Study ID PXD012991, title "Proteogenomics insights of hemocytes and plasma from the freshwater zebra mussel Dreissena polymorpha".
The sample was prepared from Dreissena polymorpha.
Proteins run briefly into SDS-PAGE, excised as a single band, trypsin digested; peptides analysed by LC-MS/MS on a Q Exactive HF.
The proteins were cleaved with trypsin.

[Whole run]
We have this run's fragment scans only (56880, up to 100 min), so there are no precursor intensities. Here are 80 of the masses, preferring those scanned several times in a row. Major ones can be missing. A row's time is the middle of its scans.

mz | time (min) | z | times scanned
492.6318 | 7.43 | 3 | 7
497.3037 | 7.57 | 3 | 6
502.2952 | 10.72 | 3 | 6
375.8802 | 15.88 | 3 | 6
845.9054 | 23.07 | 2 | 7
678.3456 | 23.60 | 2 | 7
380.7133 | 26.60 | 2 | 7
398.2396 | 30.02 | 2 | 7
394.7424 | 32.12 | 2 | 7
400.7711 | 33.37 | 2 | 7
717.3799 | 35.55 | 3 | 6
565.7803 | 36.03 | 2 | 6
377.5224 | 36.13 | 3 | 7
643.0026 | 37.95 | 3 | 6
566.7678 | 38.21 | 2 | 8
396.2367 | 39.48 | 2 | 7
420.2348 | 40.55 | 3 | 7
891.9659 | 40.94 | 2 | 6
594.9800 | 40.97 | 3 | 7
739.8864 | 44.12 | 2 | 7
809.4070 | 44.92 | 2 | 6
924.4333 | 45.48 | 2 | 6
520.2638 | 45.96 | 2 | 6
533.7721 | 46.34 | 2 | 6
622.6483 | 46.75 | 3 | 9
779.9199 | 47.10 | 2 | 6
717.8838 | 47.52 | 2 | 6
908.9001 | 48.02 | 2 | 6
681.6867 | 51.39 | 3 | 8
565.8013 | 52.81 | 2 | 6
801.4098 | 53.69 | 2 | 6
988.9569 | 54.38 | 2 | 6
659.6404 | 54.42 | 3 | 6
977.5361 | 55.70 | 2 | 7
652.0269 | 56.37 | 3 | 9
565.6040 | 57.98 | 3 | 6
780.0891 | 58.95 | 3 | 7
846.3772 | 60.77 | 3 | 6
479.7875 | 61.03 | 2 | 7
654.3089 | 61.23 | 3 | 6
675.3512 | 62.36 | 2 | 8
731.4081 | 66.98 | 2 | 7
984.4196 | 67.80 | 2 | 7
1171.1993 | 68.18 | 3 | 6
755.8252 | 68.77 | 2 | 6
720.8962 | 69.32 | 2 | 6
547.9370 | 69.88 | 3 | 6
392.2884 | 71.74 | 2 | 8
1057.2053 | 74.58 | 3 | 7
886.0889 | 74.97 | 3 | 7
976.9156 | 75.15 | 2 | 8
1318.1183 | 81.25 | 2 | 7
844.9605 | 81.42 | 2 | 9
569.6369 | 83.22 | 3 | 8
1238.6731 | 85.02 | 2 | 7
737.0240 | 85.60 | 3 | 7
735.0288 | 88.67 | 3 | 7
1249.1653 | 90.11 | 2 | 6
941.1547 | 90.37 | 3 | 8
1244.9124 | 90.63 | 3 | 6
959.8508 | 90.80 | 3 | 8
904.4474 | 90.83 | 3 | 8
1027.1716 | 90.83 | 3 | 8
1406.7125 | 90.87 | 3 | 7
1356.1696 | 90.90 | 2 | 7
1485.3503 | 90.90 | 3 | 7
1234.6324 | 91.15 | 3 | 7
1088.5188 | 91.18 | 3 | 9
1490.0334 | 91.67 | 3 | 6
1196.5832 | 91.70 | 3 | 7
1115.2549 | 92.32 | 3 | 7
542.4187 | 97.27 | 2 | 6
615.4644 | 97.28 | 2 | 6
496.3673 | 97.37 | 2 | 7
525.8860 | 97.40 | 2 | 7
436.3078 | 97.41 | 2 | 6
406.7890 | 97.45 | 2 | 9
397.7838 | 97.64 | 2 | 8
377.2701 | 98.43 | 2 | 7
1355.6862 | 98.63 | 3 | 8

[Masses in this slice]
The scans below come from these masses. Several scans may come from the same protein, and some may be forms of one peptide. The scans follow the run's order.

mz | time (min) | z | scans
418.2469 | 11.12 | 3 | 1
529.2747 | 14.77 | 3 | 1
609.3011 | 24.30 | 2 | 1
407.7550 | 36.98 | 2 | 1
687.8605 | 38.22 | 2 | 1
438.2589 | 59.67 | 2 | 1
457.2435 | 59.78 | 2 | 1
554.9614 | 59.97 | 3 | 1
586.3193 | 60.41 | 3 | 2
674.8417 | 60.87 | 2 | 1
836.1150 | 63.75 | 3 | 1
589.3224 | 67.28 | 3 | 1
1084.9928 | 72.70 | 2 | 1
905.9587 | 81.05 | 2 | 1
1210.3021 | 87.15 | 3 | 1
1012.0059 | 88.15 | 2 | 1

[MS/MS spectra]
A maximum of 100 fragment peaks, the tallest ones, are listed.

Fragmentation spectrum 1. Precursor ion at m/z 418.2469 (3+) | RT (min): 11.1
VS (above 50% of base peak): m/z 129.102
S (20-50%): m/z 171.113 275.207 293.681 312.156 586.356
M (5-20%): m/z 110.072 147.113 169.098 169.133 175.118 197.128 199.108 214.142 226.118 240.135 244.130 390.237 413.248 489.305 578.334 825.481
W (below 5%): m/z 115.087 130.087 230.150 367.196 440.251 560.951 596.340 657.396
Labelled peaks: 129.102: y1-H2O, 130.087: y1-NH3, 147.113: y1, 230.150: b2, 240.135: internal-PAA, 275.207: y2, 293.681: y5²⁺, 312.156: internal-PVD, 367.196: internal-PTPA, 390.237: y3, 413.248: y8²⁺, 440.251: internal-PVDK, 489.305: y4, 578.334: b6-H2O, 586.356: y5, 596.340: b6, 657.396: y6, 825.481: y8
Top hit: TKPTPAAPVDKK (confidence 0.99)
From: Uncharacterized protein (DPMN_092895, A0A9D4R0K8)

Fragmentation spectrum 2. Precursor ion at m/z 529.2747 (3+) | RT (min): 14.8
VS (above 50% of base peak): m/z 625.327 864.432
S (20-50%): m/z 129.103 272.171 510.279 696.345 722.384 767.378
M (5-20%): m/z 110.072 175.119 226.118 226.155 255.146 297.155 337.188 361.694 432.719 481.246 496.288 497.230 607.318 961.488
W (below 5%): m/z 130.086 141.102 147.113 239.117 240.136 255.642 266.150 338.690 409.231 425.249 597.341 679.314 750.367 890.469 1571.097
Labelled peaks: 110.072: imm. H, 175.119: y1, 226.118: internal-PQ, 226.155: b2, 240.136: b5-NH3²⁺, 255.146: y2-NH3, 255.642: y4²⁺, 266.150: internal-PPA, 272.171: y2, 297.155: internal-PQA, 337.188: b3-NH3, 361.694: b7²⁺, 409.231: y3, 425.249: b4, 432.719: y8²⁺, 481.246: y9²⁺, 496.288: b5, 510.279: y4, 607.318: b6-H2O, 625.327: b6, 679.314: y6-NH3, 696.345: y6, 722.384: b7, 767.378: y7, 864.432: y8, 890.469: b9, 961.488: y9
Top hit: KPQAAEPPAADTHPR (confidence 0.99)
From: Uncharacterized protein (DPMN_092895, A0A9D4R0K8)

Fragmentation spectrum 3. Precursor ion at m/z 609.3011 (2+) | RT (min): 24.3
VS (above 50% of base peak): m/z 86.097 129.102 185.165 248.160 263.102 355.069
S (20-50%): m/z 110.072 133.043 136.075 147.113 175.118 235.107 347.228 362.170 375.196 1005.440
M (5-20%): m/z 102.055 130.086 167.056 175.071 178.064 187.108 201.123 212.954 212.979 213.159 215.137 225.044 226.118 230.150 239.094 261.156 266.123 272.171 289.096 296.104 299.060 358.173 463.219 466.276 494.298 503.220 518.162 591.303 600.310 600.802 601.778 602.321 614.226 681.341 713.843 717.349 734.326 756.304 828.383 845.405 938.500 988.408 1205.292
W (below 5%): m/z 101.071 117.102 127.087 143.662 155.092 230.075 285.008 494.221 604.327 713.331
Labelled peaks: 86.097: imm. L/I, 101.071: imm. Q, 129.102: y1-H2O, 130.086: y1-NH3, 133.043: imm. C(cam), 147.113: y1, 185.165: a2, 213.159: b2, 261.156: y2, 358.173: y3-NH3, 375.196: y3, 494.221: y8-H2O²⁺, 503.220: y8²⁺, 518.162: internal-C(cam)QDN, 602.321: y5, 717.349: y6, 828.383: y7-NH3, 845.405: y7, 988.408: y8-NH3, 1005.440: y8
Top hit: LVC(cam)QDNLNNK (confidence 0.99)
From: NTR domain-containing protein (DPMN_172131, A0A9D4E2J1)

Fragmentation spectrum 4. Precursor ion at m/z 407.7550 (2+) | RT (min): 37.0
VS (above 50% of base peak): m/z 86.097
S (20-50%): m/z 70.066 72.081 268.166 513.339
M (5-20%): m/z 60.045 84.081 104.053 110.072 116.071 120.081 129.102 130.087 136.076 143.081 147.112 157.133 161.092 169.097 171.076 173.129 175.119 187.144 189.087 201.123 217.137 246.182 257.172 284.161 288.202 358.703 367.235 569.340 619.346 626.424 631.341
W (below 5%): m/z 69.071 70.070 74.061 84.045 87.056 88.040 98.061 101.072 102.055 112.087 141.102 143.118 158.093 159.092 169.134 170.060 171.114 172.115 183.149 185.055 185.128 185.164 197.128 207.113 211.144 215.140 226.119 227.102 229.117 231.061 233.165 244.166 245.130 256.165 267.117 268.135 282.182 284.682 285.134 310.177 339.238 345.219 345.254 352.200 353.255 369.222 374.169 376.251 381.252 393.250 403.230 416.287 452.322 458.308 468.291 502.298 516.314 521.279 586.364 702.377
Labelled peaks: 60.045: a1, 70.066: imm. P, 72.081: imm. V, 74.061: imm. T, 84.081: imm. K-NH3, 86.097: imm. L/I, 129.102: y1-H2O, 130.087: y1-NH3, 141.102: internal-PA-CO, 143.118: internal-AV-CO, 147.112: y1, 161.092: a2, 169.097: internal-PA, 171.076: b2-H2O, 171.114: internal-AV, 183.149: internal-LP-CO, 187.144: internal-TL-CO, 189.087: b2, 197.128: internal-TL-H2O, 211.144: internal-LP, 215.140: internal-TL, 246.182: y2, 257.172: y5²⁺, 268.166: internal-PAV, 282.182: internal-LPA, 284.161: b3-H2O, 345.254: y3, 367.235: internal-PAVV, 381.252: internal-LPAV, 416.287: y4, 513.339: y5, 626.424: y6
Top hit: STLPAVVK (confidence 0.99)
From: Uncharacterized protein (DPMN_092895, A0A9D4R0K8)

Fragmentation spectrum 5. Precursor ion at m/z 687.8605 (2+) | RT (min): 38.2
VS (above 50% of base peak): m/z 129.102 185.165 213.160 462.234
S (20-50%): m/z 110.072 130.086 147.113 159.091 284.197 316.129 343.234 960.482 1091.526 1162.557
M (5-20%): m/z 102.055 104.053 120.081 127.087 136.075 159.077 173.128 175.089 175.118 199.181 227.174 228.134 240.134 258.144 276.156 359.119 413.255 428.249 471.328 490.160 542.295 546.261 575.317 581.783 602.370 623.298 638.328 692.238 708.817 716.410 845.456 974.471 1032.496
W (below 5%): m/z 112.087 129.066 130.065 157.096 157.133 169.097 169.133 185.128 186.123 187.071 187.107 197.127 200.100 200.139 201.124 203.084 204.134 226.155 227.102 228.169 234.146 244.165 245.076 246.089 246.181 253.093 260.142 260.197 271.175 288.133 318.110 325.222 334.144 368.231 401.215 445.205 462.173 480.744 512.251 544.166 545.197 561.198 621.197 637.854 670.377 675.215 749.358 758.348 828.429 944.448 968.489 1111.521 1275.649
Labelled peaks: 102.055: imm. E, 104.053: imm. M, 129.102: y1-H2O, 130.086: y1-NH3, 147.113: y1, 185.165: a2, 213.160: b2, 228.169: y2-H2O, 246.181: y2, 284.197: b3, 318.110: internal-AMD, 325.222: y3-H2O, 343.234: y3, 359.119: internal-DEN, 471.328: y4, 480.744: y8²⁺, 490.160: internal-MDEN, 512.251: b5-H2O, 546.261: y9²⁺, 581.783: y10²⁺, 602.370: y5, 638.328: y11²⁺, 716.410: y6, 828.429: y7-NH3, 845.456: y7, 960.482: y8, 1032.496: b9, 1091.526: y9, 1111.521: b10-H2O, 1162.557: y10, 1275.649: y11
Top hit: VLAMDENMKPVK (confidence 0.99)
From: NTR domain-containing protein (DPMN_172131, A0A9D4E2J1)

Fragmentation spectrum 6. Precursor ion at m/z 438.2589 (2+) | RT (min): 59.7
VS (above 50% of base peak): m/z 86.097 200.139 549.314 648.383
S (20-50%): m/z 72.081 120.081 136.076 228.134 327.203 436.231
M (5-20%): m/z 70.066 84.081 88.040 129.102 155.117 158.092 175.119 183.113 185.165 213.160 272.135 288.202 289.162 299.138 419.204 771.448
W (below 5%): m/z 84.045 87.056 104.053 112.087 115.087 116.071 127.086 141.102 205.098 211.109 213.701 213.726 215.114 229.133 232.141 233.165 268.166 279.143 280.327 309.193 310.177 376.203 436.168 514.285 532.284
Labelled peaks: 72.081: imm. V, 86.097: imm. L/I, 87.056: a1, 112.087: imm. R-NH3, 120.081: imm. F, 158.092: y1-NH3, 175.119: y1, 185.165: internal-LV-CO, 200.139: a2, 205.098: internal-FG, 211.109: b2-NH3, 213.160: internal-LV, 215.114: y2-NH3, 228.134: b2, 232.141: y2, 272.135: y3-NH3, 289.162: y3, 309.193: b3-H2O, 310.177: b3-NH3, 327.203: b3, 419.204: y4-NH3, 436.231: y4, 532.284: y5-NH3, 549.314: y5, 648.383: y6
Top hit: NLVIFGGR (confidence 0.99)
From: Uncharacterized protein (DPMN_159702, A0A9D4ENS5)

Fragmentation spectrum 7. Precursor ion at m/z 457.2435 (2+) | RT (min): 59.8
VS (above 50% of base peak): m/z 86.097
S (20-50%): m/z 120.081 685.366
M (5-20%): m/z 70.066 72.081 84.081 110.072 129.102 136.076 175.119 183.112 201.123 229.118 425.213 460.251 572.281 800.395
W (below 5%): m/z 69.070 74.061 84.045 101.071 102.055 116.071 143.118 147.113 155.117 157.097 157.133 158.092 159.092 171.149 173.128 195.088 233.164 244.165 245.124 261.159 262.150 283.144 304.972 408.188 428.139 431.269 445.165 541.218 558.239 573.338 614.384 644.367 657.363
Labelled peaks: 86.097: imm. L/I, 120.081: imm. F, 136.076: imm. Y, 158.092: y1-NH3, 175.119: y1, 201.123: a2, 229.118: b2, 233.164: internal-LF-CO, 245.124: y2-NH3, 261.159: internal-LF, 262.150: y2, 408.188: y3-NH3, 425.213: y3, 572.281: y4, 685.366: y5, 800.395: y6
Top hit: IDLFYSR (confidence 0.99)
From: NTR domain-containing protein (DPMN_172131, A0A9D4E2J1)

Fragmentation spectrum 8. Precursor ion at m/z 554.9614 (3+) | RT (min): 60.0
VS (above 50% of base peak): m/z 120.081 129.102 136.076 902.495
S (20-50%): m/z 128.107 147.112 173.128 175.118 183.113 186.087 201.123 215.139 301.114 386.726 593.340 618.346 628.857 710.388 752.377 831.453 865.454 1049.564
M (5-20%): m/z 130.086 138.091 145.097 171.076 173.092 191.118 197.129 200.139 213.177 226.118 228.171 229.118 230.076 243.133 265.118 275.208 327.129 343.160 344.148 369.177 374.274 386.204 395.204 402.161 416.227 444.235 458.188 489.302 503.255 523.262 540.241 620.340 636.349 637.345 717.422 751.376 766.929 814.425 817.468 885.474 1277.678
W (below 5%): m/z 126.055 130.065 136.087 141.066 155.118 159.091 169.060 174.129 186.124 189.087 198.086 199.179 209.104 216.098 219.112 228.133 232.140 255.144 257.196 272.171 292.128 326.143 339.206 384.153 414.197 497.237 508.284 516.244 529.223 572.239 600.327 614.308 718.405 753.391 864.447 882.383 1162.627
Labelled peaks: 120.081: imm. F, 129.102: y1-H2O, 130.086: y1-NH3, 147.112: y1, 173.128: a2, 174.129: a2 13C, 183.113: b2-H2O, 201.123: b2, 257.196: y2-H2O, 275.208: y2, 301.114: internal-AND, 343.160: internal-NDL, 369.177: b4-NH3, 374.274: y3, 386.204: b4, 402.161: internal-TAND, 414.197: internal-ANDL, 416.227: y7²⁺, 458.188: internal-NVED, 489.302: y4, 600.327: y5-H2O, 614.308: b6, 618.346: y5, 717.422: y6, 831.453: y7, 885.474: y8-NH3, 902.495: y8, 1049.564: y9, 1162.627: y10, 1277.678: y11
Top hit: VTANDLFANVEDVKK (confidence 0.99)
From: NTR domain-containing protein (DPMN_172131, A0A9D4E2J1)

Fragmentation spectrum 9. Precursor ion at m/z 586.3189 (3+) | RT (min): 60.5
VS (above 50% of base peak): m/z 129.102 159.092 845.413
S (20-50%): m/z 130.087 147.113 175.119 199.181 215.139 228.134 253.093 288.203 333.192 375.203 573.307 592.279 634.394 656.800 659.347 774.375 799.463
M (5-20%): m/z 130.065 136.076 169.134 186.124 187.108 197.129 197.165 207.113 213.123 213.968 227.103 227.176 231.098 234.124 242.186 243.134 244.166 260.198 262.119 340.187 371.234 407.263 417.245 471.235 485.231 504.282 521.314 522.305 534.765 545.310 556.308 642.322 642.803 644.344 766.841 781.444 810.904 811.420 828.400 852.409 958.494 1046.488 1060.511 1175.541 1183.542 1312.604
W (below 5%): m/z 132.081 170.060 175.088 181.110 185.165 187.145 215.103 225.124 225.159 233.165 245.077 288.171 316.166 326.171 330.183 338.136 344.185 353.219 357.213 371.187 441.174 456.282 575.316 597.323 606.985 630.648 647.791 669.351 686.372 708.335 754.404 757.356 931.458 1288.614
Labelled peaks: 175.119: y1, 225.159: b2-NH3, 242.186: b2, 288.203: y2, 340.187: b3-NH3, 357.213: b3, 417.245: y3, 456.282: b4, 471.235: y8-NH3²⁺, 545.310: y4, 642.322: y5-NH3, 659.347: y5, 757.356: y6-NH3, 774.375: y6, 781.444: b7-H2O, 799.463: b7, 845.413: y7, 958.494: y8
Top hit: IKDVITEIADNQEIR (confidence 0.99)
From: NTR domain-containing protein (DPMN_172131, A0A9D4E2J1)

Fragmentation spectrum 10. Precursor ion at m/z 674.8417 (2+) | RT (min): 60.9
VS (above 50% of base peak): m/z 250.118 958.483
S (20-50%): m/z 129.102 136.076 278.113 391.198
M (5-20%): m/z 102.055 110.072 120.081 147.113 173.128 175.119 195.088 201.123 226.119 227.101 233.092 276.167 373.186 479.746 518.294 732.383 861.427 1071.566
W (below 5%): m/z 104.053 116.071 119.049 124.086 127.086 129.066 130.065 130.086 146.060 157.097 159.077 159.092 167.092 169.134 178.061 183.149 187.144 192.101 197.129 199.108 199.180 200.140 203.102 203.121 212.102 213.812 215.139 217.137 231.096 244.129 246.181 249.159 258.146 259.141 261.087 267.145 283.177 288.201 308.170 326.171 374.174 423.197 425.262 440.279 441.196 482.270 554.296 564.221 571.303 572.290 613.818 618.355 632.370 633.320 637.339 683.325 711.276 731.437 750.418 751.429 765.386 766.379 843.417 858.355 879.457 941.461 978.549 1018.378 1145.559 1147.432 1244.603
Labelled peaks: 102.055: imm. E, 136.076: imm. Y, 175.119: y1, 199.108: internal-PE-CO, 203.102: internal-ET-CO, 227.101: internal-PE, 231.096: internal-ET, 250.118: a2, 259.141: y2-NH3, 261.087: b2-NH3, 276.167: y2, 278.113: b2, 326.171: internal-PEV, 373.186: b3-H2O, 374.174: b3-NH3, 391.198: b3, 441.196: internal-PEVD, 479.746: y8²⁺, 518.294: y4, 633.320: y5, 683.325: internal-PEVDLE, 732.383: y6, 843.417: y7-H2O, 861.427: y7, 941.461: y8-NH3, 958.483: y8, 1071.566: y9
Top hit: NYIPEVDLETR (confidence 0.99)
From: NTR domain-containing protein (DPMN_172131, A0A9D4E2J1)

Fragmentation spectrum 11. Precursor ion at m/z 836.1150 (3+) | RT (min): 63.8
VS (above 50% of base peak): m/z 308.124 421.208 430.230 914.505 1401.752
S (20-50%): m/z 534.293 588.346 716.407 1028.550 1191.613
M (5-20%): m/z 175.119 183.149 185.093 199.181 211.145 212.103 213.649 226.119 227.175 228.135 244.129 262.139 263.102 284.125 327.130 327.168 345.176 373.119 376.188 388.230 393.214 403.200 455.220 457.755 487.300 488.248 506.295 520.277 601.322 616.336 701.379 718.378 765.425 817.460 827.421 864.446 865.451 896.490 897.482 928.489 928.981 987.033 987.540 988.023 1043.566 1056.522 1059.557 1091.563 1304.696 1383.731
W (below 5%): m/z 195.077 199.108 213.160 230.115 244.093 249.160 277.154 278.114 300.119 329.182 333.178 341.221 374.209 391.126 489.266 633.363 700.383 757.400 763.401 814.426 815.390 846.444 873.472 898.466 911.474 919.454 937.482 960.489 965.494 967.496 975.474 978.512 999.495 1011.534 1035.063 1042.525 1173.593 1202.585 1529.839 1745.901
Labelled peaks: 175.119: y1, 183.149: internal-PL-CO, 199.108: internal-PT, 199.181: internal-LI-CO, 211.145: internal-PL, 212.103: internal-NP, 213.160: internal-IV, 227.175: internal-LI, 228.135: internal-VQ, 230.115: internal-QT, 244.129: internal-DK, 249.160: internal-YL-CO, 277.154: internal-YL, 278.114: internal-YN, 308.124: b3, 327.168: internal-PTQ, 329.182: internal-VQT, 341.221: internal-IVQ, 345.176: internal-TDK, 374.209: internal-PLY, 388.230: y3, 393.214: a4, 403.200: b4-H2O, 421.208: b4, 430.230: internal-TQTV, 457.755: y8²⁺, 487.300: y4, 488.248: internal-PLYN, 506.295: a5, 534.293: b5, 588.346: y5, 633.363: b6, 701.379: y12²⁺, 716.407: y6, 765.425: y13²⁺, 814.426: y14-NH3²⁺, 817.460: y7, 873.472: y15²⁺, 896.490: y8-H2O, 897.482: y8-NH3, 914.505: y8, 928.489: y16-H2O²⁺, 928.981: y16-NH3²⁺, 937.482: y16²⁺, 978.512: y17-NH3²⁺, 987.033: y17²⁺, 987.540: y17²⁺ 13C, 1028.550: y9, 1035.063: y18-NH3²⁺, 1043.566: y18²⁺, 1173.593: y10-H2O, 1191.613: y10, 1304.696: y11, 1383.731: y12-H2O, 1401.752: y12, 1529.839: y13, 1745.901: y15
Top hit: SGYLIVQTDKPLYNPTQTVNVR (confidence 0.99)
From: NTR domain-containing protein (DPMN_172131, A0A9D4E2J1)

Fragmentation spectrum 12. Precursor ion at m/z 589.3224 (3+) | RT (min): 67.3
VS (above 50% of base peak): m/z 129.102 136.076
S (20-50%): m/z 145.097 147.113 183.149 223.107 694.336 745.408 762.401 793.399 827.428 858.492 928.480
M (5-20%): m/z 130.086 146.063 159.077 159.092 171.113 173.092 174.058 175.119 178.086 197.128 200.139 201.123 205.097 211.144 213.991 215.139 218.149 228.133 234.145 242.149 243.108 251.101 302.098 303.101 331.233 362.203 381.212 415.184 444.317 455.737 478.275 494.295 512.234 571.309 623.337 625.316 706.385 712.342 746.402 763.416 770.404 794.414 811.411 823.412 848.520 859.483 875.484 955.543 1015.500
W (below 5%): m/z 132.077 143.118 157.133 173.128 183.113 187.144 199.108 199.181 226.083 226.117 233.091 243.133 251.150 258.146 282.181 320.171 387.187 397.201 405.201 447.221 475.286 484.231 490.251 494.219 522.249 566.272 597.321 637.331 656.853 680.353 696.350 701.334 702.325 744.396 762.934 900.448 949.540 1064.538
Labelled peaks: 129.102: y1-H2O, 130.086: y1-NH3, 145.097: a2, 147.113: y1, 173.092: b2, 200.139: y2-H2O, 201.123: y2-NH3, 218.149: y2, 226.117: b3-H2O, 302.098: internal-GED, 331.233: y3, 397.201: b8-H2O²⁺, 415.184: internal-LGED, 444.317: y4, 478.275: y9²⁺, 494.219: b5-H2O, 512.234: internal-PLGED, 625.316: b6, 694.336: b7-H2O, 712.342: b7, 745.408: y7, 793.399: b8-H2O, 811.411: b8, 858.492: y8, 955.543: y9
Top hit: TAAMHLSVPLGEDIIAK (confidence 0.99)
From: NTR domain-containing protein (DPMN_172131, A0A9D4E2J1)

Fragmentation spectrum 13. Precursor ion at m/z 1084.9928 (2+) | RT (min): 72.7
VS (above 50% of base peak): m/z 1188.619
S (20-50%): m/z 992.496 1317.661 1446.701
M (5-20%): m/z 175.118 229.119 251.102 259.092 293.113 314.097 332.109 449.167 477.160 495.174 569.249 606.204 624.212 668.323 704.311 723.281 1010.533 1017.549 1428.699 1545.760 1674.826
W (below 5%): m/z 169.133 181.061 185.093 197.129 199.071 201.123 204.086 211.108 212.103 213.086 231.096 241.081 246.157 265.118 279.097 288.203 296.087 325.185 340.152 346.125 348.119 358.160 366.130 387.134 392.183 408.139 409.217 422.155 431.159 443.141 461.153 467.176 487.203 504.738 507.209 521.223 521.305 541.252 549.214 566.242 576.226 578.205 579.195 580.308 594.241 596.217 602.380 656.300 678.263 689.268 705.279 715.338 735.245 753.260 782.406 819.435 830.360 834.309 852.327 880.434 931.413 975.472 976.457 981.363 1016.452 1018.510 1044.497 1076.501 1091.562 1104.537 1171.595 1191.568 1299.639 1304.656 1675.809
Labelled peaks: 169.133: internal-PV-CO, 175.118: y1, 197.129: internal-PV, 199.071: b2-H2O, 201.123: internal-EV-CO, 211.108: internal-EV-H2O, 212.103: internal-PN, 229.119: internal-EV, 231.096: internal-EE-CO, 241.081: internal-EE-H2O, 246.157: y2, 251.102: internal-DY-CO, 259.092: internal-EE, 265.118: internal-YE-CO, 279.097: internal-DY, 293.113: internal-YE, 314.097: b3-H2O, 325.185: internal-PNI, 332.109: b3, 340.152: internal-EVE-H2O, 348.119: internal-SDY-H2O, 358.160: internal-EVE, 366.130: internal-SDY, 392.183: internal-YEV, 408.139: internal-DYE, 409.217: y3, 467.176: a4, 477.160: b4-H2O, 487.203: internal-EVEE, 495.174: b4, 507.209: internal-DYEV, 521.223: internal-YEVE, 521.305: internal-PVPNI, 569.249: y4, 596.217: a5, 606.204: b5-H2O, 624.212: b5, 668.323: y5, 705.279: b6-H2O, 715.338: y12-NH3²⁺, 723.281: b6, 834.309: b7-H2O, 852.327: b7, 975.472: y8-NH3, 981.363: b8, 992.496: y8, 1091.562: y9, 1171.595: y10-NH3, 1188.619: y10, 1299.639: y11-H2O, 1317.661: y11, 1428.699: y12-H2O, 1446.701: y12, 1545.760: y13, 1674.826: y14
Top hit: ESDYEVEEPVPNIVC(cam)YAR (confidence 0.99)
From: NTR domain-containing protein (DPMN_172131, A0A9D4E2J1)

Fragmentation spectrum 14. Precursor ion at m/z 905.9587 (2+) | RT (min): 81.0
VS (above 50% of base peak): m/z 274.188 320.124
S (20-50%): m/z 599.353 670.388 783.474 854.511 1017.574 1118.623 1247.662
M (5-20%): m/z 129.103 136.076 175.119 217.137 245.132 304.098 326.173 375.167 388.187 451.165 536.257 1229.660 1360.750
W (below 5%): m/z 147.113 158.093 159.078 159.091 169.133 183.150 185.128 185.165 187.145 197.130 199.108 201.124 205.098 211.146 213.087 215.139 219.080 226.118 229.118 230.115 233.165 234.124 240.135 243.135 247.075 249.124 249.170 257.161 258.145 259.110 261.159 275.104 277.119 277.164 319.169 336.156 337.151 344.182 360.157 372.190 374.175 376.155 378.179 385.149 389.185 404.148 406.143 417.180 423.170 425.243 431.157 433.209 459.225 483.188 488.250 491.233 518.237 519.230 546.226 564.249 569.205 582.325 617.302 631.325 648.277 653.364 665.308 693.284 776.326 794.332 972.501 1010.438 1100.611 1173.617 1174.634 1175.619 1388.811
Labelled peaks: 136.076: imm. Y, 158.093: y1-NH3, 175.119: y1, 183.150: internal-PI-CO, 185.128: internal-AI, 201.124: internal-ID-CO, 205.098: b2, 211.146: internal-PI, 215.139: internal-LE-CO, 217.137: internal-ML-CO, 219.080: internal-DM-CO, 229.118: internal-ID, 243.135: internal-LE, 245.132: internal-ML, 247.075: internal-DM, 257.161: y2-NH3, 274.188: y2, 304.098: internal-GDM, 320.124: b3, 326.173: internal-PID, 336.156: internal-TYA, 344.182: internal-LET, 360.157: internal-DML, 372.190: y3-NH3, 374.175: internal-MLE, 417.180: internal-GDML, 423.170: a4, 451.165: b4, 536.257: a5, 564.249: b5, 582.325: y5-NH3, 599.353: y5, 653.364: y6-NH3, 670.388: y6, 776.326: b7-H2O, 783.474: y7, 794.332: b7, 854.511: y8, 1010.438: b9-H2O, 1017.574: y9, 1100.611: y10-H2O, 1118.623: y10, 1229.660: y11-H2O, 1247.662: y11, 1360.750: y12
Top hit: FGDMLETYAIAPIDVR (confidence 0.99)
From: NTR domain-containing protein (DPMN_172131, A0A9D4E2J1)

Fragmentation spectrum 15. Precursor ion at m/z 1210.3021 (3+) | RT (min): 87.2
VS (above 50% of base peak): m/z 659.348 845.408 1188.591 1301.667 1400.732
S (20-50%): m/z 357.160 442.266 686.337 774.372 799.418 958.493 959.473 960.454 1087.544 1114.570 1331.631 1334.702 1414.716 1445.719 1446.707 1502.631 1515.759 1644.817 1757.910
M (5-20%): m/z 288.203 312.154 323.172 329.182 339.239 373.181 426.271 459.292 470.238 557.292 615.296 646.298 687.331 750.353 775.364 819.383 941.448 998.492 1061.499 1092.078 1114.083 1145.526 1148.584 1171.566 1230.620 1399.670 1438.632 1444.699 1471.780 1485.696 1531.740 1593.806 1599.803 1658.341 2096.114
Labelled peaks: 288.203: y2, 339.239: internal-PIK, 426.271: internal-SPIK, 659.348: y5, 774.372: y6, 845.408: y7, 958.493: y8, 1087.544: y9, 1114.570: b19²⁺, 1148.584: y29³⁺, 1171.566: y10-NH3, 1188.591: y10, 1301.667: y11, 1400.732: y12, 1515.759: y13, 1757.910: y30²⁺
Top hit: LAEEDEIC(cam)PFEISPIKIKDVITEIADNQEIR picked at isotope +1 (confidence 0.90)
From: NTR domain-containing protein (DPMN_172131, A0A9D4E2J1)

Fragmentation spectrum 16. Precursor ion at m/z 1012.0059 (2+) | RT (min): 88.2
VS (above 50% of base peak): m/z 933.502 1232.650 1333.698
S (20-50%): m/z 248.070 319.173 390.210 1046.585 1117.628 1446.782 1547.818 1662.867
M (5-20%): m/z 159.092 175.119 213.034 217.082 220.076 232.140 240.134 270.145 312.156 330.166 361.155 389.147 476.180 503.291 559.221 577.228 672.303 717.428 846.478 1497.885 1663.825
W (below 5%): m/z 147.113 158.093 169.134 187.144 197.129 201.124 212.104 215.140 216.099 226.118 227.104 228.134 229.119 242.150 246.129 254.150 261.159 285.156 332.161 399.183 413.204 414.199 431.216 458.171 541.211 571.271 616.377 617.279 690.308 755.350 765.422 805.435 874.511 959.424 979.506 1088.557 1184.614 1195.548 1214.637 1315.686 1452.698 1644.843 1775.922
Labelled peaks: 158.093: y1-NH3, 175.119: y1, 187.144: internal-TL-CO, 197.129: internal-TL-H2O, 201.124: internal-LS, 215.140: internal-TL, 216.099: internal-ASG, 217.082: internal-DT, 220.076: a2, 229.119: internal-LD, 232.140: y2, 248.070: b2, 312.156: internal-LDT-H2O, 319.173: y3, 330.166: internal-LDT, 361.155: b3, 389.147: internal-C(cam)LD, 390.210: y4, 431.216: internal-DTLT, 458.171: b4-H2O, 476.180: b4, 503.291: y5, 559.221: b5-H2O, 577.228: b5, 616.377: y6, 672.303: b6-H2O, 690.308: b6, 717.428: y7, 846.478: y8, 933.502: y9, 959.424: b9-H2O, 1046.585: y10, 1117.628: y11, 1214.637: y12-H2O, 1232.650: y12, 1315.686: y13-H2O, 1333.698: y13, 1446.782: y14, 1547.818: y15, 1644.843: y16-H2O, 1662.867: y16
Top hit: SC(cam)LDTLTDALSETLLASGR (confidence 0.99)
From: NTR domain-containing protein (DPMN_172131, A0A9D4E2J1)

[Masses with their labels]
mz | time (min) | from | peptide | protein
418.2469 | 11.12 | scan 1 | TKPTPAAPVDKK | Uncharacterized protein (A0A9D4R0K8)
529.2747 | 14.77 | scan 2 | KPQAAEPPAADTHPR | Uncharacterized protein (A0A9D4R0K8)
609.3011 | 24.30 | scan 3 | LVC(cam)QDNLNNK | NTR domain-containing protein (A0A9D4E2J1)
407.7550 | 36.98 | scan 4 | STLPAVVK | Uncharacterized protein (A0A9D4R0K8)
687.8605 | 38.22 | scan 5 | VLAMDENMKPVK | NTR domain-containing protein (A0A9D4E2J1)
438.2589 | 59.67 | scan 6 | NLVIFGGR | Uncharacterized protein (A0A9D4ENS5)
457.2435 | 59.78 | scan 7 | IDLFYSR | NTR domain-containing protein (A0A9D4E2J1)
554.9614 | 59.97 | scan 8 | VTANDLFANVEDVKK | NTR domain-containing protein (A0A9D4E2J1)
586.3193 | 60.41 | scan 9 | IKDVITEIADNQEIR | NTR domain-containing protein (A0A9D4E2J1)
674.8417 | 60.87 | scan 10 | NYIPEVDLETR | NTR domain-containing protein (A0A9D4E2J1)
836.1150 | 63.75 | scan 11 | SGYLIVQTDKPLYNPTQTVNVR | NTR domain-containing protein (A0A9D4E2J1)
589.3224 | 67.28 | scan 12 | TAAMHLSVPLGEDIIAK | NTR domain-containing protein (A0A9D4E2J1)
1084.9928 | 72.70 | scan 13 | ESDYEVEEPVPNIVC(cam)YAR | NTR domain-containing protein (A0A9D4E2J1)
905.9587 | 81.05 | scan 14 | FGDMLETYAIAPIDVR | NTR domain-containing protein (A0A9D4E2J1)
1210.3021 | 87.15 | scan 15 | LAEEDEIC(cam)PFEISPIKIKDVITEIADNQEIR picked at isotope +1 | NTR domain-containing protein (A0A9D4E2J1)
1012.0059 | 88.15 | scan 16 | SC(cam)LDTLTDALSETLLASGR | NTR domain-containing protein (A0A9D4E2J1)

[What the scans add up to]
- Scans 1, 2 and 4: 3 peptides of Uncharacterized protein (DPMN_092895, A0A9D4R0K8). These scans cover residues 96-107, 272-279 and 413-427 of its 472 residues.
- Scans 3, 5, 7, 8, 9, 10, 11, 12, 13, 14, 15 and 16: 12 peptides of NTR domain-containing protein (DPMN_172131, A0A9D4E2J1). These scans cover residues 85-99, 109-118, 129-162, 214-229, 506-522, 702-719, 741-759, 1311-1321 and 1371-1408 of its 1747 residues.